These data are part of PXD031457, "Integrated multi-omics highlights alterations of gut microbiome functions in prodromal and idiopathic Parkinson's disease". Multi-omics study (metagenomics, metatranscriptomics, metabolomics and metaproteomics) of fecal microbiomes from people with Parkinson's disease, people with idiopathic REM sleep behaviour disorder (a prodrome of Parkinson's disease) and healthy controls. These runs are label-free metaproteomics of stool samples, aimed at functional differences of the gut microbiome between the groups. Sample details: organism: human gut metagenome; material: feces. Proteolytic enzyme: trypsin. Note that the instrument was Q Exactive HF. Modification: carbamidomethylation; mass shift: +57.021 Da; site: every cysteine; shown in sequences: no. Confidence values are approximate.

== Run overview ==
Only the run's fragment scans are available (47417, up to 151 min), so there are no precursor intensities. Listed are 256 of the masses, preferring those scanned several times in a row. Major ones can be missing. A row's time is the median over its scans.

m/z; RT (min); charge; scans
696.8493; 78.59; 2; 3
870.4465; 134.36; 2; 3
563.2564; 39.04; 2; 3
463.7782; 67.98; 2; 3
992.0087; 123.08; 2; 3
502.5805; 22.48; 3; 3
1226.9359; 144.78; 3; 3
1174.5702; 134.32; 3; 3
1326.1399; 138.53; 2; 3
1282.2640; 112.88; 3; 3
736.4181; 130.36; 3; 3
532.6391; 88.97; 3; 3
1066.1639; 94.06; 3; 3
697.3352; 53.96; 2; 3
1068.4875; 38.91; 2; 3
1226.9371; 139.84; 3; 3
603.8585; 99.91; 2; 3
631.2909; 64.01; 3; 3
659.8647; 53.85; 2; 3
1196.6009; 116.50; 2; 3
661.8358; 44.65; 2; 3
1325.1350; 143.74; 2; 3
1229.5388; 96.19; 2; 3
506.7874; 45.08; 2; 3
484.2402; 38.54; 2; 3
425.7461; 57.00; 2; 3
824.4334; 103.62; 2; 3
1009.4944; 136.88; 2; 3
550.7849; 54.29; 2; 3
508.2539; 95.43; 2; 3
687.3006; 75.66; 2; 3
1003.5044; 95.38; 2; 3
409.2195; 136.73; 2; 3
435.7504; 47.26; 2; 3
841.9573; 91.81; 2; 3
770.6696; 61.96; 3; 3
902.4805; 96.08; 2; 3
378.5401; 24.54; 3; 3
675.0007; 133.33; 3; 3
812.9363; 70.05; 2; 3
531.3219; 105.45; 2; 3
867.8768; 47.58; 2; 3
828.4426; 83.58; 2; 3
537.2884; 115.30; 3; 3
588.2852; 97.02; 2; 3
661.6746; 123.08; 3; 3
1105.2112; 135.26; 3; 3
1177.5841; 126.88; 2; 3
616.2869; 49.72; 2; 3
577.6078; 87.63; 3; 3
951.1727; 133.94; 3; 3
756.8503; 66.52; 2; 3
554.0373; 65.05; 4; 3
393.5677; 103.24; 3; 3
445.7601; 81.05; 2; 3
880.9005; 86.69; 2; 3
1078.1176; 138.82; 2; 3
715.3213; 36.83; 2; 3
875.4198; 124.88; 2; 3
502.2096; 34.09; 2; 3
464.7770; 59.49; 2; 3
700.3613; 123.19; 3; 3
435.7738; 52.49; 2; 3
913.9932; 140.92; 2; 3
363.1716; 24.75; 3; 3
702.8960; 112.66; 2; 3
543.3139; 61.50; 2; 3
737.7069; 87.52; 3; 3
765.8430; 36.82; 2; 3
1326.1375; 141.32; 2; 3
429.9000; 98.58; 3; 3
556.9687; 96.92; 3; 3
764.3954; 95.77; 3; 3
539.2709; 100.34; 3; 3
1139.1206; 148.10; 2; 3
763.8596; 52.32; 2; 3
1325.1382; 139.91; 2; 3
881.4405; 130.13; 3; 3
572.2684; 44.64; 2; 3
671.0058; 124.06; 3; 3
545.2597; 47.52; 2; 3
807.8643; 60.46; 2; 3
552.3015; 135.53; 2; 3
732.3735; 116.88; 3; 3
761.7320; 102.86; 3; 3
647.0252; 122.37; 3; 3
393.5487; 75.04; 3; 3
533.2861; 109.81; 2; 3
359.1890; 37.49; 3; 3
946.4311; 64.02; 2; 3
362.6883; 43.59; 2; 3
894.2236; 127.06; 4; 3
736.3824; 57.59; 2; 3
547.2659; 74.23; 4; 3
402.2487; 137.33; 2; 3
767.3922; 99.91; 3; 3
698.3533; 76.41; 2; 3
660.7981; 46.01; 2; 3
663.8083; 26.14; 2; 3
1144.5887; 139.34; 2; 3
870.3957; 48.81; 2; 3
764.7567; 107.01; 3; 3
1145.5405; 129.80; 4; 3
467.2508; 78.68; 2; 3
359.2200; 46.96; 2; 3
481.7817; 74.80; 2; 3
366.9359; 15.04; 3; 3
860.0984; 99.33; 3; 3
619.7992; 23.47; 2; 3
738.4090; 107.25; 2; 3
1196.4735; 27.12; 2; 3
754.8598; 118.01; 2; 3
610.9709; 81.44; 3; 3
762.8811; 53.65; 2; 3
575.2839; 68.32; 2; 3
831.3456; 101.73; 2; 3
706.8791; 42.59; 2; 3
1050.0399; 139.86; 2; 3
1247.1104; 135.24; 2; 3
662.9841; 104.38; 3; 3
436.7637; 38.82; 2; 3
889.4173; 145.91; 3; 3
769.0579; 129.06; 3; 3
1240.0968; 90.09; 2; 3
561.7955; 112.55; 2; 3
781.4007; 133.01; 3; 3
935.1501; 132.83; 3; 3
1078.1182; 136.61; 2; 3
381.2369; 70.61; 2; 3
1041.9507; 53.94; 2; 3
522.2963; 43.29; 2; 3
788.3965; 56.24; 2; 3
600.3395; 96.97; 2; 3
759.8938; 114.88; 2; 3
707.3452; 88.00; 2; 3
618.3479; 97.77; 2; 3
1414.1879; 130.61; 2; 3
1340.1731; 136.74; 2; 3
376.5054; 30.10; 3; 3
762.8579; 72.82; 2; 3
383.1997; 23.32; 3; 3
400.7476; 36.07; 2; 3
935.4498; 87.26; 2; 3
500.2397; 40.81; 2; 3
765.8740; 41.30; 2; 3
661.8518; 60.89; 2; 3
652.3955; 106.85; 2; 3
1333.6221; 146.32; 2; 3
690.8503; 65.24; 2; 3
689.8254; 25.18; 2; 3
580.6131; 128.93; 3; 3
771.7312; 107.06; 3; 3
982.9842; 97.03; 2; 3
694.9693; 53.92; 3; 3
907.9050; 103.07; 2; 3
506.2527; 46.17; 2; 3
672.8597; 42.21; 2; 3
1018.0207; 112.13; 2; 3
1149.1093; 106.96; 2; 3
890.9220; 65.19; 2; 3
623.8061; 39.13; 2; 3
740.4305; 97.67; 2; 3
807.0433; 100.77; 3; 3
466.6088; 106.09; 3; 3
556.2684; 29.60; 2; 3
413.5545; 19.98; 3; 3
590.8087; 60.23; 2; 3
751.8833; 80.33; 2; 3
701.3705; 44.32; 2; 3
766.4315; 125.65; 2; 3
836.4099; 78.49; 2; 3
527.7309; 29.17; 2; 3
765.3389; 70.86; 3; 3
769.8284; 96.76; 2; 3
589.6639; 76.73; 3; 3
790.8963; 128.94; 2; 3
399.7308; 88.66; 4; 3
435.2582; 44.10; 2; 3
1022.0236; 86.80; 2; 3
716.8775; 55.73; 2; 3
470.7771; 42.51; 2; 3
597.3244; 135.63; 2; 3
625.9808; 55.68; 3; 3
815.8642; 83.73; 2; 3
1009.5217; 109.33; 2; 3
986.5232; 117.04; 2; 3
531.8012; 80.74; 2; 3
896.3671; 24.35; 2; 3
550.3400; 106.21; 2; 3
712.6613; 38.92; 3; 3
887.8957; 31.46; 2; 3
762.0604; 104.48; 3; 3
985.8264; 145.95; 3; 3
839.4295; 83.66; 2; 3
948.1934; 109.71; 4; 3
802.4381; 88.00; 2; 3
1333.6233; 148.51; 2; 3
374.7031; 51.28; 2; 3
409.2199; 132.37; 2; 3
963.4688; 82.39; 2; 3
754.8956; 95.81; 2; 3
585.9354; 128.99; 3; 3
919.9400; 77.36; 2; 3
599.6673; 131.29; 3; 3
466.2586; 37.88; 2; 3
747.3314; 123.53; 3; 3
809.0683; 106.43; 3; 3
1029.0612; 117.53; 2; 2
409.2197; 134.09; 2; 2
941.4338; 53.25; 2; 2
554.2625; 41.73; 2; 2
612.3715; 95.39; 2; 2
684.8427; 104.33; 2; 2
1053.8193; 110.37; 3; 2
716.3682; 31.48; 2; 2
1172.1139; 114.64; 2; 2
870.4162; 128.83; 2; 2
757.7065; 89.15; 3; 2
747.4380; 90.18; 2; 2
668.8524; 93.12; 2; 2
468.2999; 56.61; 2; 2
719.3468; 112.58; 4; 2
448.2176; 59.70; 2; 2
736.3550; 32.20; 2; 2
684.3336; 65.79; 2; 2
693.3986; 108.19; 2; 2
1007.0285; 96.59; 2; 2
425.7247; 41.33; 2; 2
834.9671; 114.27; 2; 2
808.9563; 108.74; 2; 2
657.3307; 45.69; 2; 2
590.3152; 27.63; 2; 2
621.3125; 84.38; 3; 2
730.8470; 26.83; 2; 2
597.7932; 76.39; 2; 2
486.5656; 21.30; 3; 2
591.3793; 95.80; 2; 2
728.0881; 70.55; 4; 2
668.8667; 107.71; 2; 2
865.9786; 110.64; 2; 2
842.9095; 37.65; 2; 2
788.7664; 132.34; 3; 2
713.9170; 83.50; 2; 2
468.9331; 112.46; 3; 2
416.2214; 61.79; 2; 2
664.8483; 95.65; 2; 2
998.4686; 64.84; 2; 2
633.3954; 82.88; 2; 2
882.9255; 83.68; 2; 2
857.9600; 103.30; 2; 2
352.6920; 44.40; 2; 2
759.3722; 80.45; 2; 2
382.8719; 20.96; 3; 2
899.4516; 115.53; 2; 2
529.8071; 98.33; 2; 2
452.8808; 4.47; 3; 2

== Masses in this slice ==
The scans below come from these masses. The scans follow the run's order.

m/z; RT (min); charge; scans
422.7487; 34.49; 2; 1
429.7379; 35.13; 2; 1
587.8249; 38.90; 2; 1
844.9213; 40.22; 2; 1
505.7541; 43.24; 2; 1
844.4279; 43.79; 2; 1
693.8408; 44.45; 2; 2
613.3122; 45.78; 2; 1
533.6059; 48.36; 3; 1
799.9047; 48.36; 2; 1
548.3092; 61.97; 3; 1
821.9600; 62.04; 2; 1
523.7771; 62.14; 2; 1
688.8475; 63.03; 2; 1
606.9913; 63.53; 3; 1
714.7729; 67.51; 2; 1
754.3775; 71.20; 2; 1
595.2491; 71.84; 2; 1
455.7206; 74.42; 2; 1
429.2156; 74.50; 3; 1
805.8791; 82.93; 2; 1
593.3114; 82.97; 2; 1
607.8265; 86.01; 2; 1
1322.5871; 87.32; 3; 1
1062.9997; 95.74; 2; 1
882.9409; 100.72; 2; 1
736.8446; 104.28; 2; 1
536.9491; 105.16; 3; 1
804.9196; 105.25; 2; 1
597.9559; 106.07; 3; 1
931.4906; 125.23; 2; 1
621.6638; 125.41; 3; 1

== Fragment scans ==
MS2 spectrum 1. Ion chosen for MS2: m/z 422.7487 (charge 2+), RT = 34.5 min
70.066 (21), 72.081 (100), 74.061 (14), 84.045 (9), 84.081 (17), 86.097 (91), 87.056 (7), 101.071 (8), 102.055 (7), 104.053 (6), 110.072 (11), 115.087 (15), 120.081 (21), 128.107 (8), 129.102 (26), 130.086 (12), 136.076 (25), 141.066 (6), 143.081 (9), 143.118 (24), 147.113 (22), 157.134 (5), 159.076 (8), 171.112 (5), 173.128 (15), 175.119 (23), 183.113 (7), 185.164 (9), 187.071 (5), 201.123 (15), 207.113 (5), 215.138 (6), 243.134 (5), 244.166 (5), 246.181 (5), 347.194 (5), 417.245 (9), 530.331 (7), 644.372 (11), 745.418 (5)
ID: VTGGLLER
Certainty: 0.80
Close rivals: another sequence or form, 0.20
Assignments:
imm V: 72.08
imm T: 74.06
imm E-H2O: 84.05
imm L/I: 86.10
imm E: 102.06
int TG-H2O: 141.07
int GL-CO: 143.12
int TG: 159.08
int GL: 171.11
a2: 173.13
y1: 175.12
b2-H2O: 183.11
b2: 201.12
int LE-CO: 215.14
int LE: 243.13
y3: 417.25
y4: 530.33
y6: 644.37
y7: 745.42

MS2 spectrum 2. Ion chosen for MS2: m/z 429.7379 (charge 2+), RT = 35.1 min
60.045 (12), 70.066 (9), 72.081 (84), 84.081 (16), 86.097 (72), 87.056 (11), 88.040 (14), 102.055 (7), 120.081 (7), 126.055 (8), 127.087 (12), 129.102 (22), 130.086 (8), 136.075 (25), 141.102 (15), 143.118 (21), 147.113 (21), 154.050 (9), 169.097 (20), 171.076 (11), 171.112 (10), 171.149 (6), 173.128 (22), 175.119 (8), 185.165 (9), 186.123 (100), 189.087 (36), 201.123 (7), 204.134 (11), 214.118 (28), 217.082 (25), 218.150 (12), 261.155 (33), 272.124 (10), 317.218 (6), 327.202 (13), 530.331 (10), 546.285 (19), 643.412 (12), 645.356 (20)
ID: NVVDGLGGK
Certainty: 0.80
Close rivals: another sequence or form, 0.20
Assignments:
imm V: 72.08
imm K-NH3: 84.08
imm L/I: 86.10
a1: 87.06
imm D: 88.04
y1-H2O: 129.10
y1-NH3: 130.09
int GL-CO: 143.12
y1: 147.11
int GL: 171.11
a2: 186.12
y2: 204.13
b2: 214.12
y3: 261.16
int VDG: 272.12
y6: 546.29
y7: 645.36

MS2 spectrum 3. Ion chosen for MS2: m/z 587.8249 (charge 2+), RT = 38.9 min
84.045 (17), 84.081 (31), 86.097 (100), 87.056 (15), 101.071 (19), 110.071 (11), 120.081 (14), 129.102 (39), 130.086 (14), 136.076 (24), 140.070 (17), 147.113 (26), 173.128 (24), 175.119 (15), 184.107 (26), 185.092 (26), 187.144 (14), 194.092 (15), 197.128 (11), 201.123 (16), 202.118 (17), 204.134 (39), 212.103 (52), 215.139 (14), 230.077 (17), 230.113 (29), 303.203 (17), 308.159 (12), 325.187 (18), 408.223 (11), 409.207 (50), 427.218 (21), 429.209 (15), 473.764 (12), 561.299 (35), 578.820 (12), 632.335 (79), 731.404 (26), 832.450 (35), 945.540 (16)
ID: QTITVAGSNVGK
Certainty: 0.99
Assignments:
imm Q-NH3: 84.05
imm K-NH3: 84.08
imm L/I: 86.10
imm N: 87.06
a1: 101.07
y1-H2O: 129.10
y1-NH3: 130.09
y1: 147.11
int TV-CO: 173.13
int TI-CO: 187.14
int TI-H2O: 197.13
int TV: 201.12
a2: 202.12
y2: 204.13
b2-H2O: 212.10
int TI: 215.14
b2: 230.11
y3: 303.20
y7-NH3(2+): 308.16
b3-H2O: 325.19
b4-NH3: 427.22
y6: 561.30
prec-H2O(2+): 578.82
y7: 632.34
y8: 731.40
y9: 832.45
y10: 945.54

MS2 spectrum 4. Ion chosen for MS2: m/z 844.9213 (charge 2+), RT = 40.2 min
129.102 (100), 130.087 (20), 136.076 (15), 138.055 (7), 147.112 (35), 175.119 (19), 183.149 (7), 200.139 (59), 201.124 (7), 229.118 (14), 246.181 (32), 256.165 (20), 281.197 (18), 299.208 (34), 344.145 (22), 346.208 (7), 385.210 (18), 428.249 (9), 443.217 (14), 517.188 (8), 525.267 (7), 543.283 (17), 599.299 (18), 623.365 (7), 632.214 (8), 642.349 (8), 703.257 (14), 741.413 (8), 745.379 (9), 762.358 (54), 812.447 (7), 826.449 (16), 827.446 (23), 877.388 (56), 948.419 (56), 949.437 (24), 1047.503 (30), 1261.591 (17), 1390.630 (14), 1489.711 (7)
ID: AKVEDVVAN[Deamidated]GTNEDVK
Certainty: 0.98
Assignments:
y1-H2O: 129.10
y1-NH3: 130.09
y1: 147.11
b2: 200.14
int VE-CO: 201.12
int VE: 229.12
y2: 246.18
b3-H2O: 281.20
b3: 299.21
int VED: 344.15
int DVVA: 385.21
b4: 428.25
int VEDV: 443.22
b5-H2O: 525.27
b5: 543.28
b6: 642.35
b7: 741.41
y7: 762.36
b8: 812.45
y8: 877.39
y9: 948.42
y10: 1047.50
y12: 1261.59
y13: 1390.63
y14: 1489.71

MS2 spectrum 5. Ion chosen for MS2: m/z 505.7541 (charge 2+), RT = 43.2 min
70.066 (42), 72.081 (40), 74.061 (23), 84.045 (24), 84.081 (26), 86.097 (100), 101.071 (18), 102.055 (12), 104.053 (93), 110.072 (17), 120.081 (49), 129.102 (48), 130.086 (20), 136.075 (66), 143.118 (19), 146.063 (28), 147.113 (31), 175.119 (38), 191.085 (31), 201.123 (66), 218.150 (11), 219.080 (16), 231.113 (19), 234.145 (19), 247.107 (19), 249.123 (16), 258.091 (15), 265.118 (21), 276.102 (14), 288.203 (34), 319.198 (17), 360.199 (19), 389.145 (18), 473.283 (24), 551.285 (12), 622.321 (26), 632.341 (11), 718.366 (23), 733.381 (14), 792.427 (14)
ID: MSGIATMTAK
Certainty: 0.99
Assignments:
imm T: 74.06
imm K-NH3: 84.08
imm L/I: 86.10
imm M: 104.05
y1-H2O: 129.10
y1-NH3: 130.09
y1: 147.11
a2: 191.09
y2-NH3: 201.12
y2: 218.15
b2: 219.08
b3-H2O: 258.09
b3: 276.10
y3: 319.20
y5: 551.29
y6: 622.32
y8: 792.43

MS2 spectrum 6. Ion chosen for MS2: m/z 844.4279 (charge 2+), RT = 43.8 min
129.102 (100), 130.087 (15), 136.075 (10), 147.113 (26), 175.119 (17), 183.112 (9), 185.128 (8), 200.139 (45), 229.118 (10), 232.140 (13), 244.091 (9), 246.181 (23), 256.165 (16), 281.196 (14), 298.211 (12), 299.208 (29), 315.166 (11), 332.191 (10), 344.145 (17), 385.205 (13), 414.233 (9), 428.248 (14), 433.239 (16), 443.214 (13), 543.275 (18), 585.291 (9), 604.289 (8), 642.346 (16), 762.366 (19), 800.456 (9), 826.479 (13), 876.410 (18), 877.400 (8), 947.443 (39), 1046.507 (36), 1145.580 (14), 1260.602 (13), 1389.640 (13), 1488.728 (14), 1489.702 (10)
Relative to scan 4, this peptide measures about 0.99 Da lighter. Shared peaks include scan 4's b2, b3, b4, b5, b6, y1, y2 and y7. Shifted by that mass: that scan's y8 to 876.41, y9 to 947.44, y10 to 1046.51, y12 to 1260.60, y13 to 1389.64.
ID: AKVEDVVANGTNEDVK
Certainty: 0.99
Assignments:
y1-H2O: 129.10
y1-NH3: 130.09
y1: 147.11
b2-NH3: 183.11
b2: 200.14
int VE: 229.12
int NE: 244.09
y2: 246.18
b3-H2O: 281.20
b3: 299.21
int VED: 344.15
int DVVA: 385.21
b4: 428.25
int VEDV: 443.21
b5: 543.28
y5: 604.29
b6: 642.35
y7: 762.37
y8: 876.41
y9: 947.44
y10: 1046.51
y11: 1145.58
y12: 1260.60
y13: 1389.64
y14: 1488.73

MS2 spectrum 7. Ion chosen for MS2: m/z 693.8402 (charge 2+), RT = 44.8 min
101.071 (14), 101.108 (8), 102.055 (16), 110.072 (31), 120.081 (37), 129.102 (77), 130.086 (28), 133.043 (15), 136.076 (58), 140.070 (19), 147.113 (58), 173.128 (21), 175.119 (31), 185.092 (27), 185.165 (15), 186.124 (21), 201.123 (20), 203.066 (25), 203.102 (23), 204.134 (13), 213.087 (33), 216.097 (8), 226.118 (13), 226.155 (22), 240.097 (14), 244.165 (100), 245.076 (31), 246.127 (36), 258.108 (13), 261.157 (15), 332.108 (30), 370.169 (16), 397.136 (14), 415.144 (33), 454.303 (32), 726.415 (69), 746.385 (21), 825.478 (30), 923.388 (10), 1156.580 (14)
ID: ETSDEVGTNPLPK
Certainty: 0.99
Assignments:
imm K: 101.11
a1: 102.06
y1-H2O: 129.10
y1-NH3: 130.09
y1: 147.11
a2: 203.10
b2-H2O: 213.09
y2-H2O: 226.16
y2: 244.17
int SDE: 332.11
int GTNP: 370.17
b4-H2O: 415.14
y4: 454.30
y7: 726.42
y8: 825.48
y11: 1156.58

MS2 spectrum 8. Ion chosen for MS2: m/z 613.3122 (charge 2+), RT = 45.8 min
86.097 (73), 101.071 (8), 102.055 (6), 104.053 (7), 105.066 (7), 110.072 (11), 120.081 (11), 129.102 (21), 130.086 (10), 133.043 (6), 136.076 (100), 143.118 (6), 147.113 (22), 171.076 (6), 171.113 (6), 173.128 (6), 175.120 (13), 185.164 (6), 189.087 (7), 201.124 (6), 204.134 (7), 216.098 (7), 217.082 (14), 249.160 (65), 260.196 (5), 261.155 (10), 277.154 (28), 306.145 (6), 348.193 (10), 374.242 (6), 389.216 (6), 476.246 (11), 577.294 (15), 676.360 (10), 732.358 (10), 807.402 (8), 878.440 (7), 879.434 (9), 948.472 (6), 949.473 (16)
ID: IYAAMVTSGQGK
Certainty: 0.90
Assignments:
imm L/I: 86.10
imm Q: 101.07
imm M: 104.05
y1-H2O: 129.10
y1-NH3: 130.09
imm Y: 136.08
y1: 147.11
int TS-H2O: 171.08
int VT-CO: 173.13
int TS: 189.09
int VT: 201.12
y2: 204.13
a2: 249.16
b2: 277.15
int YAA: 306.15
b3: 348.19
y4: 389.22
y5: 476.25
y6: 577.29
y7: 676.36
y8: 807.40
y9: 878.44
y10: 949.47

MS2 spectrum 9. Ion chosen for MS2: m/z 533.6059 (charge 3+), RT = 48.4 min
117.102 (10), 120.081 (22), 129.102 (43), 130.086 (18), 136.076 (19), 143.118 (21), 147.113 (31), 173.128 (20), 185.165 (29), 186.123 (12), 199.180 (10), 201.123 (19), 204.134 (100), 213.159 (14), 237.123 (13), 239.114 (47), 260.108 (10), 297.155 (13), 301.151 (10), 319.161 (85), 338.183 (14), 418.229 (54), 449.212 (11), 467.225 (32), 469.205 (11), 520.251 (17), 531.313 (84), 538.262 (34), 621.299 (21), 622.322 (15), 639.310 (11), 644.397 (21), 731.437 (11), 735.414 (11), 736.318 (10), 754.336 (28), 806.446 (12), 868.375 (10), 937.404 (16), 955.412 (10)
ID: HTVEATDNSIIVDGK
Certainty: 0.99
Assignments:
y1-H2O: 129.10
y1-NH3: 130.09
y1: 147.11
int TV-CO: 173.13
int IV-CO: 185.17
y2-H2O: 186.12
int TV: 201.12
y2: 204.13
int IV: 213.16
b2: 239.11
y3-H2O: 301.15
y3: 319.16
b3: 338.18
y4: 418.23
b4-H2O: 449.21
b4: 467.23
b9-H2O(2+): 469.21
b5-H2O: 520.25
y5: 531.31
b5: 538.26
b6-H2O: 621.30
b6: 639.31
y6: 644.40
y7: 731.44
b7: 754.34
b8: 868.38
b9-H2O: 937.40
b9: 955.41

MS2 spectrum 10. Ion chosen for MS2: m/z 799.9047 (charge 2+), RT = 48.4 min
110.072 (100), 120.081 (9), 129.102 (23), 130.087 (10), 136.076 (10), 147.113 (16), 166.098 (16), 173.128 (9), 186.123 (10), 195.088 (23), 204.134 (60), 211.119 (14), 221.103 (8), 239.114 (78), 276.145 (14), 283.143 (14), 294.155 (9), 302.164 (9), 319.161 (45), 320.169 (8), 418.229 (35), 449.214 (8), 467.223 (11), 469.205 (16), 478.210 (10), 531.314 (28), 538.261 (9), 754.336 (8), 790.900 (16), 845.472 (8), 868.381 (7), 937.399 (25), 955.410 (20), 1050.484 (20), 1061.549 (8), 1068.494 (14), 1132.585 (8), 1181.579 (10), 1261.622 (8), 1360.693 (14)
Same neutral mass as scan 9, in a different charge state and at about the same time. Shared peaks include that scan's b7, b8, b9, y1, y2, y3, y4 and y5.
ID: HTVEATDNSIIVDGK
Certainty: 0.99
Assignments:
imm H: 110.07
y1-H2O: 129.10
y1-NH3: 130.09
y1: 147.11
y2-H2O: 186.12
y2: 204.13
a2: 211.12
b2-H2O: 221.10
b2: 239.11
y3: 319.16
b3-H2O: 320.17
y4: 418.23
b4-H2O: 449.21
b4: 467.22
b9-H2O(2+): 469.21
b9(2+): 478.21
y5: 531.31
b5: 538.26
b7: 754.34
prec-H2O(2+): 790.90
y8: 845.47
b8: 868.38
b9-H2O: 937.40
b9: 955.41
b10-H2O: 1050.48
y10: 1061.55
b10: 1068.49
y11: 1132.59
b11: 1181.58
y12: 1261.62
y13: 1360.69

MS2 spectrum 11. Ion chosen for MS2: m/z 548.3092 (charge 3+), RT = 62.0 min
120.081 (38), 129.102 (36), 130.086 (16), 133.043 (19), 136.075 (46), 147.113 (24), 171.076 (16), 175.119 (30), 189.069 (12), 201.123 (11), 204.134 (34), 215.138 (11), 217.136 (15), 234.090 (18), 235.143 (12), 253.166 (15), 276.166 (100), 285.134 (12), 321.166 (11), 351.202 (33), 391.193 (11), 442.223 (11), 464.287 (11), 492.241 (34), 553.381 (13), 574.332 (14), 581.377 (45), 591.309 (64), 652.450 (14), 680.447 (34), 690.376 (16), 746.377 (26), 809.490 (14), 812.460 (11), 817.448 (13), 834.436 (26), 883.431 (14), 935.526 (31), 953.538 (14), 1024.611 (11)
ID: IRPTLVEGSVVTDTR
Certainty: 0.99
Assignments:
y1: 175.12
int VT: 201.12
int TL: 215.14
b2-NH3: 253.17
y2: 276.17
y3: 391.19
y4: 492.24
a5: 553.38
b5: 581.38
y5: 591.31
a6: 652.45
b6: 680.45
y6: 690.38
b7: 809.49
y8: 834.44
b9-H2O: 935.53
b9: 953.54

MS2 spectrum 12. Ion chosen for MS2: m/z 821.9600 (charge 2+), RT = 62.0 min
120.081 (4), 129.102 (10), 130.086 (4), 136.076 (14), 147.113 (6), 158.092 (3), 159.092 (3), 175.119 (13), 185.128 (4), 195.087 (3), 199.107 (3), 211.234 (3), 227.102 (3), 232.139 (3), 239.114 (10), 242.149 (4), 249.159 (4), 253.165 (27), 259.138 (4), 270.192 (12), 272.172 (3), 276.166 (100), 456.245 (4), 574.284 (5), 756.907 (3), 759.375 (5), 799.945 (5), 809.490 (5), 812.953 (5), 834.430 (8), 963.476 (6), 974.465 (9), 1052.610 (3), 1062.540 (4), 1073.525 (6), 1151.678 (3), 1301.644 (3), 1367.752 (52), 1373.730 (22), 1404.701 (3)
Same neutral mass as scan 11, at another charge and at about the same time. Shared peaks include that scan's b7, y1, y2 and y8.
ID: IRPTLVEGSVVTDTR
Certainty: 0.99
Assignments:
y1-NH3: 158.09
y1: 175.12
int PT: 199.11
b2-NH3: 253.17
y2-NH3: 259.14
b2: 270.19
y2: 276.17
y5-NH3: 574.28
y14-NH3(2+): 756.91
b7: 809.49
prec-H2O(2+): 812.95
y8: 834.43
y9: 963.48
b10: 1052.61
y10: 1062.54
b11: 1151.68
b13: 1367.75
y13: 1373.73

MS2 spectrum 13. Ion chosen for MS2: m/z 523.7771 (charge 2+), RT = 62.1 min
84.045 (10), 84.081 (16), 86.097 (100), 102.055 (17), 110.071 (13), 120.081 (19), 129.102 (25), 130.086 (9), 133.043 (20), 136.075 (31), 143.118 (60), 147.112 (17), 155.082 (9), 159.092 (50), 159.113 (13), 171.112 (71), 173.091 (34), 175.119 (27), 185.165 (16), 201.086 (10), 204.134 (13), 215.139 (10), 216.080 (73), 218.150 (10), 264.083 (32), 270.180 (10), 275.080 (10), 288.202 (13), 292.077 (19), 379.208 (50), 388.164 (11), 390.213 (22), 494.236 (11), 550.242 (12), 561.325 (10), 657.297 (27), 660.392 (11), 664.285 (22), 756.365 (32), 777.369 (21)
ID: VAVLNCWGK
Certainty: 0.99
Assignments:
imm K-NH3: 84.08
imm L/I: 86.10
y1-H2O: 129.10
y1-NH3: 130.09
imm C(cam): 133.04
a2: 143.12
y1: 147.11
imm W: 159.09
b2: 171.11
y2: 204.13
b3: 270.18
int NC: 275.08
int LNC: 388.16
y3: 390.21
y4: 550.24
y5: 664.29
y6: 777.37

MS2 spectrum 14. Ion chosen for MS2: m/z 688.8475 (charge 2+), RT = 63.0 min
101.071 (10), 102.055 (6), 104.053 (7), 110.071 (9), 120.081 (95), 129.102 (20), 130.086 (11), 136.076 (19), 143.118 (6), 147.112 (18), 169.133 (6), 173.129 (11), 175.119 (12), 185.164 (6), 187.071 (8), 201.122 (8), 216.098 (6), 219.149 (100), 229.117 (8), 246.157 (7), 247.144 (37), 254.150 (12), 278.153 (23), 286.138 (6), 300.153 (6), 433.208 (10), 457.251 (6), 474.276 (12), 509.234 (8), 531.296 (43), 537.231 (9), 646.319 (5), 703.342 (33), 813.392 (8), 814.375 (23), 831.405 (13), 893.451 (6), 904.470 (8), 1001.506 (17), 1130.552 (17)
ID: FVEGIQGDGPVMK
Certainty: 0.99
Assignments:
imm Q: 101.07
imm E: 102.06
imm M: 104.05
imm F: 120.08
y1-H2O: 129.10
y1-NH3: 130.09
y1: 147.11
int EG: 187.07
int VE-CO: 201.12
a2: 219.15
int VE: 229.12
b2: 247.14
int GPV: 254.15
y2: 278.15
int VEG: 286.14
int EGI: 300.15
b4: 433.21
y4-NH3: 457.25
y4: 474.28
y5: 531.30
y6: 646.32
y7: 703.34
y8-H2O: 813.39
y8-NH3: 814.38
y8: 831.41
y10: 1001.51
y11: 1130.55

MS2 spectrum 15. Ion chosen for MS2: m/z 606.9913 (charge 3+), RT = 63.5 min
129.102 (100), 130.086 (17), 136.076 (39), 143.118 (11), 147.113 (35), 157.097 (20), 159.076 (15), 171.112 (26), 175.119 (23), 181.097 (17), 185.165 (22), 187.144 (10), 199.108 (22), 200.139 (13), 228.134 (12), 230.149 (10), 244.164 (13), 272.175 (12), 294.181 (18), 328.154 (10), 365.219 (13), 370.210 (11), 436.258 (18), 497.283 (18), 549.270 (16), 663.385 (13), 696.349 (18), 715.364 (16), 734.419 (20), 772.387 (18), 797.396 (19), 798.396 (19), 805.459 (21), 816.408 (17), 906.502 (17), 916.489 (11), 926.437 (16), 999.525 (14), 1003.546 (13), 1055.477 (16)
ID: GTTKPTETPTAANIAAFK
Certainty: 0.99
Assignments:
y1-H2O: 129.10
y1-NH3: 130.09
y1: 147.11
b2: 159.08
y2: 294.18
y3: 365.22
b4-H2O: 370.21
y4: 436.26
y6: 663.39
b7: 715.36
y7: 734.42
b8-H2O: 798.40
y8: 805.46
b8: 816.41
y9: 906.50
y10: 1003.55

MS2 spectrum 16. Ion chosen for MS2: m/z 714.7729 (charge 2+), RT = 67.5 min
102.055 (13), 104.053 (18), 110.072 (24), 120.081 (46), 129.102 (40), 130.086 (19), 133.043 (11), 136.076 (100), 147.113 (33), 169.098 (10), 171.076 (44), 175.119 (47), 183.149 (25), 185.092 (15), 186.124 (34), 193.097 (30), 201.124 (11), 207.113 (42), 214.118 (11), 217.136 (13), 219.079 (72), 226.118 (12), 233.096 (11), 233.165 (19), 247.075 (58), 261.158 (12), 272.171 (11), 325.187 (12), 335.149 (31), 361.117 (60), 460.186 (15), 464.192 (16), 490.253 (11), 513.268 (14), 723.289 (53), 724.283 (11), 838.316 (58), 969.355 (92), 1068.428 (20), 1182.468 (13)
ID: DMNVMDCVECR
Certainty: 0.99
Assignments:
imm E: 102.06
imm M: 104.05
imm C(cam): 133.04
y1: 175.12
int NV-CO: 186.12
int NV: 214.12
a2: 219.08
b2: 247.08
y2: 335.15
b3: 361.12
b4: 460.19
y3: 464.19
y5: 723.29
y6: 838.32
y7: 969.36
y8: 1068.43
y9: 1182.47

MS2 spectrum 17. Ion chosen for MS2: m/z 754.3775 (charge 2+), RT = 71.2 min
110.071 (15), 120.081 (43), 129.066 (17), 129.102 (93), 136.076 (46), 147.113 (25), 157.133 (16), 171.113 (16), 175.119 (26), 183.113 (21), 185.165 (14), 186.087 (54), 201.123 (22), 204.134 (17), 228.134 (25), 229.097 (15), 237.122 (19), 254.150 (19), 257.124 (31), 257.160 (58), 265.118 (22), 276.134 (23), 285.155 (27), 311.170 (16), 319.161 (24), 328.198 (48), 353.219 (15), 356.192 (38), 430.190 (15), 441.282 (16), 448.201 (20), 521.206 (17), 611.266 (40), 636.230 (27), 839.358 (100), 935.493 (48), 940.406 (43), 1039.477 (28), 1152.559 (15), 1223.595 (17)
ID: GAGVAIVTPMYEDGK
Certainty: 0.99
Assignments:
b2: 129.07
y1-H2O: 129.10
imm Y: 136.08
y1: 147.11
int VA: 171.11
int VT-H2O: 183.11
b3: 186.09
int VT: 201.12
y2: 204.13
int AGV: 228.13
a4: 257.16
b4: 285.16
y3: 319.16
a5: 328.20
b5: 356.19
y4-H2O: 430.19
y4: 448.20
int PMYE: 521.21
y5: 611.27
int PMYED: 636.23
y7: 839.36
y8: 940.41
y9: 1039.48
y10: 1152.56
y11: 1223.60

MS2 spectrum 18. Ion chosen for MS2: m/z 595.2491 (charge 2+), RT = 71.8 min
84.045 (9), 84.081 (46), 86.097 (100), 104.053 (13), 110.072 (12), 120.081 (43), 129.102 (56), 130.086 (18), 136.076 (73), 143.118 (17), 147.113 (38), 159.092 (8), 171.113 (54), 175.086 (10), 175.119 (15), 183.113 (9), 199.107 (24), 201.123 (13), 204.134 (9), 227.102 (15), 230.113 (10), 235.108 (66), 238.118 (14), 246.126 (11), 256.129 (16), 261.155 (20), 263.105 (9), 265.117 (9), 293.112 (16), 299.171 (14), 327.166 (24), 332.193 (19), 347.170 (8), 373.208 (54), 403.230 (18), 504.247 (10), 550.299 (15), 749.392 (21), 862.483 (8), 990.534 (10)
ID: DFYEMMPEK
Certainty: 0.95
Assignments:
imm E-H2O: 84.05
imm K-NH3: 84.08
imm M: 104.05
imm F: 120.08
y1-H2O: 129.10
y1-NH3: 130.09
imm Y: 136.08
y1: 147.11
a2: 235.11
b2: 263.11
y3: 373.21
y4: 504.25

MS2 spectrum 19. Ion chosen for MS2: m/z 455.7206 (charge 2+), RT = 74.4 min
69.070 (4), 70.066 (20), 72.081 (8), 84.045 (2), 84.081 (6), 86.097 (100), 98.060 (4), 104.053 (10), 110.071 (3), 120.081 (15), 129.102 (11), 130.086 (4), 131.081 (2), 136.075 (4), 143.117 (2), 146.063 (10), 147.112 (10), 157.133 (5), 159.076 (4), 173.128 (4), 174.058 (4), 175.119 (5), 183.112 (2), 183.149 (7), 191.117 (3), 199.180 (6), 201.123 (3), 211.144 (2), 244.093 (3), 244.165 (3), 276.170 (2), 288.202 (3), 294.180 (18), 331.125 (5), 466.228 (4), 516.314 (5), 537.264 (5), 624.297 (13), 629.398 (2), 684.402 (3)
ID: [Acetyl]-MISAGDFK
Certainty: 0.99
Assignments:
imm K-NH3: 84.08
imm L/I: 86.10
imm M: 104.05
imm F: 120.08
y1-H2O: 129.10
y1-NH3: 130.09
int SA-CO: 131.08
a1: 146.06
y1: 147.11
int SA: 159.08
int IS-CO: 173.13
b1: 174.06
int IS-H2O: 183.11
int IS: 201.12
int AGD: 244.09
y2-H2O: 276.17
y2: 294.18
int SAGD: 331.13
y4: 466.23
y5: 537.26
y6: 624.30

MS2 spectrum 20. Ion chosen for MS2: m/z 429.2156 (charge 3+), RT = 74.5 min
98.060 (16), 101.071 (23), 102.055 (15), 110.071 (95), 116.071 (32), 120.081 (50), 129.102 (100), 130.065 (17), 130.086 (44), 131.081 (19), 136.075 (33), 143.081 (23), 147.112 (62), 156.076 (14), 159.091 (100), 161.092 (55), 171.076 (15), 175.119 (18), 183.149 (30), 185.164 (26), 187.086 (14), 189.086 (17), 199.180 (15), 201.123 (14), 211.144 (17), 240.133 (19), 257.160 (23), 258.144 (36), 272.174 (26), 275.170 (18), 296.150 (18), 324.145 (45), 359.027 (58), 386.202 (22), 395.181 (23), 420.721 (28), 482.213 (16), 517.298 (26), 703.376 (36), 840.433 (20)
ID: TSAWHWLEQK
Certainty: 0.99
Assignments:
imm Q: 101.07
imm E: 102.06
imm H: 110.07
y1-H2O: 129.10
y1-NH3: 130.09
y1: 147.11
imm W: 159.09
a2: 161.09
b2-H2O: 171.08
b2: 189.09
y2-H2O: 257.16
y2-NH3: 258.14
y2: 275.17
int WH-CO: 296.15
int WH: 324.15
y3-H2O: 386.20
int AWH: 395.18
y6(2+): 420.72
int SAWH: 482.21
y4: 517.30
y5: 703.38
y6: 840.43

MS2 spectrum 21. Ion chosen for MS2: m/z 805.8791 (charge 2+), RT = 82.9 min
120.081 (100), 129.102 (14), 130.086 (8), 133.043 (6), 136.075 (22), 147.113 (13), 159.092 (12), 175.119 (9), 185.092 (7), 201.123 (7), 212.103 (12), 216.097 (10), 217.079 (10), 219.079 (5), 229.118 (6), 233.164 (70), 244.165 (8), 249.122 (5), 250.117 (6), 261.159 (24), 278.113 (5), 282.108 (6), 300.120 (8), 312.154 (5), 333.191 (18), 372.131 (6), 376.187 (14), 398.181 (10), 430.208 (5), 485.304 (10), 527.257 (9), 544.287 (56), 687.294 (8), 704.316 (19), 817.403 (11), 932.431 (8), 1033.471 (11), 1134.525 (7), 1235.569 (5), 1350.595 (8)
ID: FLDTTTDICPNWK
Certainty: 0.99
Assignments:
imm F: 120.08
y1-H2O: 129.10
y1-NH3: 130.09
imm C(cam): 133.04
y1: 147.11
imm W: 159.09
int LD-CO: 201.12
int PN: 212.10
int DT: 217.08
int LD: 229.12
a2: 233.16
b2: 261.16
y2: 333.19
int CPN: 372.13
b3: 376.19
int PNW: 398.18
y3-NH3: 430.21
y4-NH3: 527.26
y4: 544.29
y5-NH3: 687.29
y5: 704.32
y6: 817.40
y7: 932.43
y8: 1033.47
y9: 1134.53
y10: 1235.57
y11: 1350.60

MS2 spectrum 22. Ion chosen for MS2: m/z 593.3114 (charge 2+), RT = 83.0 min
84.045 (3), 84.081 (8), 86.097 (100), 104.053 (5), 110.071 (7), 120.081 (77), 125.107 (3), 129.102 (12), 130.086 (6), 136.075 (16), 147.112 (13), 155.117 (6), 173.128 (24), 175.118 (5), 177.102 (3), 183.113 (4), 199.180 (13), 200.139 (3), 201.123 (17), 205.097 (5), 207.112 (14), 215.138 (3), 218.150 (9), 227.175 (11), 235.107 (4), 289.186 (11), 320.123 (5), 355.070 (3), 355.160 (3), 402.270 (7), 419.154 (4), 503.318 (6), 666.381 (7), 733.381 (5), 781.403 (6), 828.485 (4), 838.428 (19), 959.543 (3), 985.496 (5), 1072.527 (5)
ID: LSFGDYTLAAK
Certainty: 0.99
Assignments:
imm K-NH3: 84.08
imm L/I: 86.10
imm F: 120.08
y1-H2O: 129.10
y1-NH3: 130.09
imm Y: 136.08
y1: 147.11
a2: 173.13
int FG-CO: 177.10
b2-H2O: 183.11
y2-H2O: 200.14
b2: 201.12
int FG: 205.10
int SF-CO: 207.11
int TL: 215.14
y2: 218.15
int SF: 235.11
y3: 289.19
int FGD: 320.12
y4: 402.27
y5: 503.32
y6: 666.38
y7: 781.40
y8: 838.43
y9: 985.50
y10: 1072.53

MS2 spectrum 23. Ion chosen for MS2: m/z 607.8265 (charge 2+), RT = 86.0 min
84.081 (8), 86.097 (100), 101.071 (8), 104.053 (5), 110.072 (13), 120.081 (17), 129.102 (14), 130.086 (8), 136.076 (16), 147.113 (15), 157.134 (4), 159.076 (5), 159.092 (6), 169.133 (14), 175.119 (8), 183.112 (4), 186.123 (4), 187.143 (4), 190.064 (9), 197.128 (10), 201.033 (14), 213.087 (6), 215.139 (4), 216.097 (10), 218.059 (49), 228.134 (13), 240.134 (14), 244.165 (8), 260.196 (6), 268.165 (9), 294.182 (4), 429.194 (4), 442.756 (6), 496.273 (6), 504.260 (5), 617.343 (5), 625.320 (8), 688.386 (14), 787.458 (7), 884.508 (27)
ID: GCLPVALDELK
Certainty: 0.99
Assignments:
imm K-NH3: 84.08
imm L/I: 86.10
y1-H2O: 129.10
y1-NH3: 130.09
y1: 147.11
int PV-CO: 169.13
a2: 190.06
int PV: 197.13
b2: 218.06
y2: 260.20
int PVA: 268.17
int ALDE: 429.19
y8(2+): 442.76
int PVALD: 496.27
y4: 504.26
y5: 617.34
int PVALDE: 625.32
y6: 688.39
y7: 787.46
y8: 884.51

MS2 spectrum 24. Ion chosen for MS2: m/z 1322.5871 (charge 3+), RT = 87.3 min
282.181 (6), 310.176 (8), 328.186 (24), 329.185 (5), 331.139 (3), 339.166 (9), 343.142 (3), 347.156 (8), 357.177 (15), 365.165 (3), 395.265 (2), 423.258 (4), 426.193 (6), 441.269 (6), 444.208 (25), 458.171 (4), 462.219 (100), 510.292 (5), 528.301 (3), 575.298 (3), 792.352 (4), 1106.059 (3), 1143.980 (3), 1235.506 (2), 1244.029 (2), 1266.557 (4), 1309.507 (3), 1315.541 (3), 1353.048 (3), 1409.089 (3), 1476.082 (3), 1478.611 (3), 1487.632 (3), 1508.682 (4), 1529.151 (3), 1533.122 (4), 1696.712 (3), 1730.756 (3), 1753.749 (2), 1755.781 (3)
ID: EVVLSCPNGGSLTHTYTHIESCQCQDTVCGLPTGTS
Certainty: 0.60
Close rivals: another sequence or form, 0.40
Assignments:
b3-H2O: 310.18
b3: 328.19
y4-H2O: 347.16
int PTGT: 357.18
y4: 365.17
b4-H2O: 423.26
b4: 441.27
y5-H2O: 444.21
y5: 462.22
b5-H2O: 510.29
b5: 528.30
y6: 575.30
y8: 792.35
b26(2+): 1487.63
b27-H2O(2+): 1529.15

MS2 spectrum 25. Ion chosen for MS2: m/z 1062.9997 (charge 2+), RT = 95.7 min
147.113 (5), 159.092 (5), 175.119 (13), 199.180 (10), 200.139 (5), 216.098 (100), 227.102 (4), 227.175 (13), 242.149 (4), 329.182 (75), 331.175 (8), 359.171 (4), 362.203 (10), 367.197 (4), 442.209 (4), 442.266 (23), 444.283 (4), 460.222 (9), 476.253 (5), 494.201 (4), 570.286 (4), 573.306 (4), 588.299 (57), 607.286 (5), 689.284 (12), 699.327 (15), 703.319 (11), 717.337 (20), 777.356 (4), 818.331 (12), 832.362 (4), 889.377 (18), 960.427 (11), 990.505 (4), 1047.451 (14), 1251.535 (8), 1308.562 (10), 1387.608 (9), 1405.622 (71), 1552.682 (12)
ID: SQIIMFPGGFSAGDEPEGSAK
Certainty: 0.99
Assignments:
y1: 147.11
int II-CO: 199.18
y2-H2O: 200.14
b2: 216.10
int EP: 227.10
int II: 227.18
int QI: 242.15
b3: 329.18
int FPGG: 359.17
y4: 362.20
b4: 442.27
y6-H2O: 570.29
b5: 573.31
y6: 588.30
y7-H2O: 699.33
y15(2+): 703.32
y7: 717.34
y8: 832.36
y9: 889.38
y10: 960.43
y11: 1047.45
y13: 1251.54
y14: 1308.56
y15-H2O: 1387.61
y15: 1405.62
y16: 1552.68

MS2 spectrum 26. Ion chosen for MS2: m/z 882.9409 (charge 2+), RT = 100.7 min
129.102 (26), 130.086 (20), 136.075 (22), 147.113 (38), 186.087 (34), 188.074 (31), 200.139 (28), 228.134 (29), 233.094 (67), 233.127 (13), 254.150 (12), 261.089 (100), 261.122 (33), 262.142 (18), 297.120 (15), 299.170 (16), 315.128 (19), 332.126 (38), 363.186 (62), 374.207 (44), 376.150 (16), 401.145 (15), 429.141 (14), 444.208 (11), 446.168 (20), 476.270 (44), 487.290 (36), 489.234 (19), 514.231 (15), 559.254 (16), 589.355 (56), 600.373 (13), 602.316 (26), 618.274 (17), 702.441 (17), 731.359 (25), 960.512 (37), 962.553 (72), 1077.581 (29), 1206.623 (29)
ID: MEANLEDPYILITDK
Certainty: 0.99
Assignments:
y1-H2O: 129.10
y1-NH3: 130.09
imm Y: 136.08
y1: 147.11
int AN: 186.09
int NL-CO: 200.14
int NL: 228.13
a2: 233.09
int PY-CO: 233.13
b2: 261.09
int PY: 261.12
y2: 262.14
int EAN-H2O: 297.12
int ANL: 299.17
int EAN: 315.13
b3: 332.13
y3: 363.19
int PYI: 374.21
int DPY: 376.15
b4-NH3: 429.14
b4: 446.17
y4: 476.27
int PYIL: 487.29
int DPYI: 489.23
b5: 559.25
y5: 589.36
int PYILI: 600.37
y6: 702.44
y8: 962.55
y9: 1077.58
y10: 1206.62

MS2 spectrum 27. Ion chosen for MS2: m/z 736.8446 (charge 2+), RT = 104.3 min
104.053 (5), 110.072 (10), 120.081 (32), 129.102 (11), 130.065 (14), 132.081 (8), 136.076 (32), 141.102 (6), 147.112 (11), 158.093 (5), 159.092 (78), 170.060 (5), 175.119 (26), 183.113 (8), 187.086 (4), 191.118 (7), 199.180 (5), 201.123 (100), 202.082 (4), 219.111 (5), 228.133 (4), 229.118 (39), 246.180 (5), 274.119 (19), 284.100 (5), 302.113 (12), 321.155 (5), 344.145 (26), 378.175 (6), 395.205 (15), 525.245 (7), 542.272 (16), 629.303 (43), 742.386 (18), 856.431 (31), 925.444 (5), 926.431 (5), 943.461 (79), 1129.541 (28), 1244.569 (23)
ID: DLDWSNLSFGYR
Certainty: 0.99
Assignments:
imm F: 120.08
imm Y: 136.08
y1-NH3: 158.09
imm W: 159.09
y1: 175.12
a2: 201.12
int SN: 202.08
int NL: 228.13
b2: 229.12
int WS: 274.12
int DW: 302.11
y2-NH3: 321.16
b3: 344.15
y3-NH3: 378.18
y3: 395.21
y4-NH3: 525.25
y4: 542.27
y5: 629.30
y6: 742.39
y7: 856.43
y8-H2O: 925.44
y8-NH3: 926.43
y8: 943.46
y9: 1129.54
y10: 1244.57

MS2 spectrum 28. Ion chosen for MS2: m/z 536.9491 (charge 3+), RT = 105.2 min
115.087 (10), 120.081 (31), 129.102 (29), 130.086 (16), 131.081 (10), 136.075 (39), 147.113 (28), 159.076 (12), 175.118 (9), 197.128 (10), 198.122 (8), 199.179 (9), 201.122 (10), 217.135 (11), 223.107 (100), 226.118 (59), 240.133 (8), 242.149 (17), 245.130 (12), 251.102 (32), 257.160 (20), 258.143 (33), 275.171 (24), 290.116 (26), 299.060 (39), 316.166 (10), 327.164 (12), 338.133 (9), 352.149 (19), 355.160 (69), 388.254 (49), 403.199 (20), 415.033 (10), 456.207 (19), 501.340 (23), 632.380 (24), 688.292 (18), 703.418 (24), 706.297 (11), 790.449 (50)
ID: SYTPQEISAMILQK
Certainty: 0.99
Assignments:
y1-H2O: 129.10
y1-NH3: 130.09
int SA-CO: 131.08
imm Y: 136.08
y1: 147.11
int SA: 159.08
int PQ-CO: 198.12
int IS: 201.12
int MI-CO: 217.14
a2: 223.11
int PQ: 226.12
int LQ: 242.15
int MI: 245.13
b2: 251.10
y2-H2O: 257.16
y2-NH3: 258.14
y2: 275.17
int SAM: 290.12
int AMI: 316.17
int TPQ: 327.16
b3: 352.15
int PQE: 355.16
y3: 388.25
int ISAM: 403.20
int TPQE: 456.21
y4: 501.34
y5: 632.38
b6-H2O: 688.29
y6: 703.42
b6: 706.30
y7: 790.45

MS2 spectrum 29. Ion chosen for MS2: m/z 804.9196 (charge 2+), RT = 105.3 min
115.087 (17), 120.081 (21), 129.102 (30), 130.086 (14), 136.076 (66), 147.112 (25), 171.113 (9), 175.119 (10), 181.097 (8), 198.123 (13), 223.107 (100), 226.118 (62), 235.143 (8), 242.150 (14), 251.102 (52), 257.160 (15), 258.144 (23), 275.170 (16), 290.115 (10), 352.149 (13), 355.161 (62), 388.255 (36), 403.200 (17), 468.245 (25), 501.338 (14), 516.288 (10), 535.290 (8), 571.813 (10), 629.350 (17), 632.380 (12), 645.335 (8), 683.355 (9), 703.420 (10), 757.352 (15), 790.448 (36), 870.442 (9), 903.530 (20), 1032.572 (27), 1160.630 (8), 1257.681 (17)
Same neutral mass as scan 28, at another charge and at about the same time. Recurring here: that scan's b3, y1, y2, y3, y4, y5, y6 and y7.
ID: SYTPQEISAMILQK
Certainty: 0.99
Assignments:
y1-H2O: 129.10
y1-NH3: 130.09
imm Y: 136.08
y1: 147.11
int PQ-CO: 198.12
a2: 223.11
int PQ: 226.12
int LQ: 242.15
b2: 251.10
y2-H2O: 257.16
y2-NH3: 258.14
y2: 275.17
int SAM: 290.12
b3: 352.15
int PQE: 355.16
y3: 388.26
int ISAM: 403.20
int PQEI: 468.25
y4: 501.34
y10-H2O(2+): 571.81
y11(2+): 629.35
y5: 632.38
y6: 703.42
y7: 790.45
y8: 903.53
y9: 1032.57
y10: 1160.63
y11: 1257.68

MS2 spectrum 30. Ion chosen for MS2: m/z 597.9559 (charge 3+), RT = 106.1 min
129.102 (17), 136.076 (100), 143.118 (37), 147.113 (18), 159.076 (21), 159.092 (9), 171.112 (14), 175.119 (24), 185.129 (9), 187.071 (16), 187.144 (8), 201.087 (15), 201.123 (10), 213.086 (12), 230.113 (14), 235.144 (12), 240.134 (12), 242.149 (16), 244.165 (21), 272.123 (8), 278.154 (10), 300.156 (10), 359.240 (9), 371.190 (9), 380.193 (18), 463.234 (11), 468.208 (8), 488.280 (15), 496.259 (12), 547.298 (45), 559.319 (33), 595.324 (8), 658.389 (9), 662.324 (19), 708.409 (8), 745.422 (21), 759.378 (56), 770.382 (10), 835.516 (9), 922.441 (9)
ID: GIEDALAEAYPDWSVR
Certainty: 0.90
Assignments:
imm Y: 136.08
a2: 143.12
int DA-CO: 159.08
imm W: 159.09
b2: 171.11
y1: 175.12
int AL: 185.13
int DA: 187.07
int AE: 201.09
int PD: 213.09
int AEA: 272.12
b3: 300.16
y6-H2O(2+): 371.19
y6(2+): 380.19
b5-H2O: 468.21
y4: 547.30
y5: 662.32
y6: 759.38
y7: 922.44

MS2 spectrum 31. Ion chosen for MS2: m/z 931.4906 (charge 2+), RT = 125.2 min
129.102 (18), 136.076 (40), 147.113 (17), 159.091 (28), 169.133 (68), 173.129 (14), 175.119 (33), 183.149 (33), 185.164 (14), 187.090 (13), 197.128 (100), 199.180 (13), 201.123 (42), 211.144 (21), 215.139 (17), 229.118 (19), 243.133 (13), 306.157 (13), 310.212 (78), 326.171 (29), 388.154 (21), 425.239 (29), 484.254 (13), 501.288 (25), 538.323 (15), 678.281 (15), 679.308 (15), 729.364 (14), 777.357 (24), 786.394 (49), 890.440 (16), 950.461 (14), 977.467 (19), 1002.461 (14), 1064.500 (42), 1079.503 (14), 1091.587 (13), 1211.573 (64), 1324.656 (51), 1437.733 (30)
ID: DIPVIIFSSLVNEEMR
Certainty: 0.99
Assignments:
y1: 175.12
a2: 201.12
b2: 229.12
y2: 306.16
int IPV: 310.21
b3: 326.17
b4: 425.24
b5: 538.32
y5: 678.28
y6: 777.36
y7: 890.44
y8: 977.47
y9: 1064.50
y10: 1211.57
y11: 1324.66
y12: 1437.73

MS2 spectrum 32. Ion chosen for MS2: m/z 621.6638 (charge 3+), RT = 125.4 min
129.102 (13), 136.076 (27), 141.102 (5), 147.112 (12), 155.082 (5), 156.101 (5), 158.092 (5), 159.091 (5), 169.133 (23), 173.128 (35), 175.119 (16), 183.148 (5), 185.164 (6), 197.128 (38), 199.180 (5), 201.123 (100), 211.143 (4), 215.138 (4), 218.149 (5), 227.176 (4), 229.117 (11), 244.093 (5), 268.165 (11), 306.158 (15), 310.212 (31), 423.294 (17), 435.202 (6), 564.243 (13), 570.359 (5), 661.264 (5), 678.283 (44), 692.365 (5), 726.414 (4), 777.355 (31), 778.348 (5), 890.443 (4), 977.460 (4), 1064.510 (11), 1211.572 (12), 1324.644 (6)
ID: DIPVIIFSSLVNEEMR picked at isotope +1
Certainty: 0.99
Assignments:
y1-NH3: 158.09
int PV-CO: 169.13
y1: 175.12
int IP-CO: 183.15
int PV: 197.13
int II-CO: 199.18
a2: 201.12
int IP: 211.14
int II: 227.18
b2: 229.12
int NE: 244.09
y2: 306.16
int IPV: 310.21
int IPVI: 423.29
y3: 435.20
y4: 564.24
int PVIIF: 570.36
y5-NH3: 661.26
y5: 678.28
y6: 777.36
y7: 890.44
y8: 977.46
y9: 1064.51
y10: 1211.57
y11: 1324.64

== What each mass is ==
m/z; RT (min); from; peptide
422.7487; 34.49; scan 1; VTGGLLER (uncertain)
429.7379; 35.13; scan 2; NVVDGLGGK (uncertain)
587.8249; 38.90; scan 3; QTITVAGSNVGK
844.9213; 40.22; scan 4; AKVEDVVAN[Deamidated]GTNEDVK
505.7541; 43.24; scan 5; MSGIATMTAK
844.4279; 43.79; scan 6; AKVEDVVANGTNEDVK
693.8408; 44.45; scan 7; ETSDEVGTNPLPK
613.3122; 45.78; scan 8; IYAAMVTSGQGK
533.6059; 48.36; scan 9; HTVEATDNSIIVDGK
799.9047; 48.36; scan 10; HTVEATDNSIIVDGK
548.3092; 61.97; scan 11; IRPTLVEGSVVTDTR
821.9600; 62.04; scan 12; IRPTLVEGSVVTDTR
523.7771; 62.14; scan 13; VAVLNCWGK
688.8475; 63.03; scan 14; FVEGIQGDGPVMK
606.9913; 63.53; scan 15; GTTKPTETPTAANIAAFK
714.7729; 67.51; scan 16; DMNVMDCVECR
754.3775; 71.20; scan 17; GAGVAIVTPMYEDGK
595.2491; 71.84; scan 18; DFYEMMPEK
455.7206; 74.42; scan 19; [Acetyl]-MISAGDFK
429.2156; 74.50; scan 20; TSAWHWLEQK
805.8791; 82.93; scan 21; FLDTTTDICPNWK
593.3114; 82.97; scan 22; LSFGDYTLAAK
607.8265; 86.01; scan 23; GCLPVALDELK
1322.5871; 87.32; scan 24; EVVLSCPNGGSLTHTYTHIESCQCQDTVCGLPTGTS (uncertain)
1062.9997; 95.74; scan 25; SQIIMFPGGFSAGDEPEGSAK
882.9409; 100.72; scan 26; MEANLEDPYILITDK
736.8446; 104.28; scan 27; DLDWSNLSFGYR
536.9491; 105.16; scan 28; SYTPQEISAMILQK
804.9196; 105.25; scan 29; SYTPQEISAMILQK
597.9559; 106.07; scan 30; GIEDALAEAYPDWSVR
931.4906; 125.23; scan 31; DIPVIIFSSLVNEEMR
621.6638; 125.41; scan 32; DIPVIIFSSLVNEEMR picked at isotope +1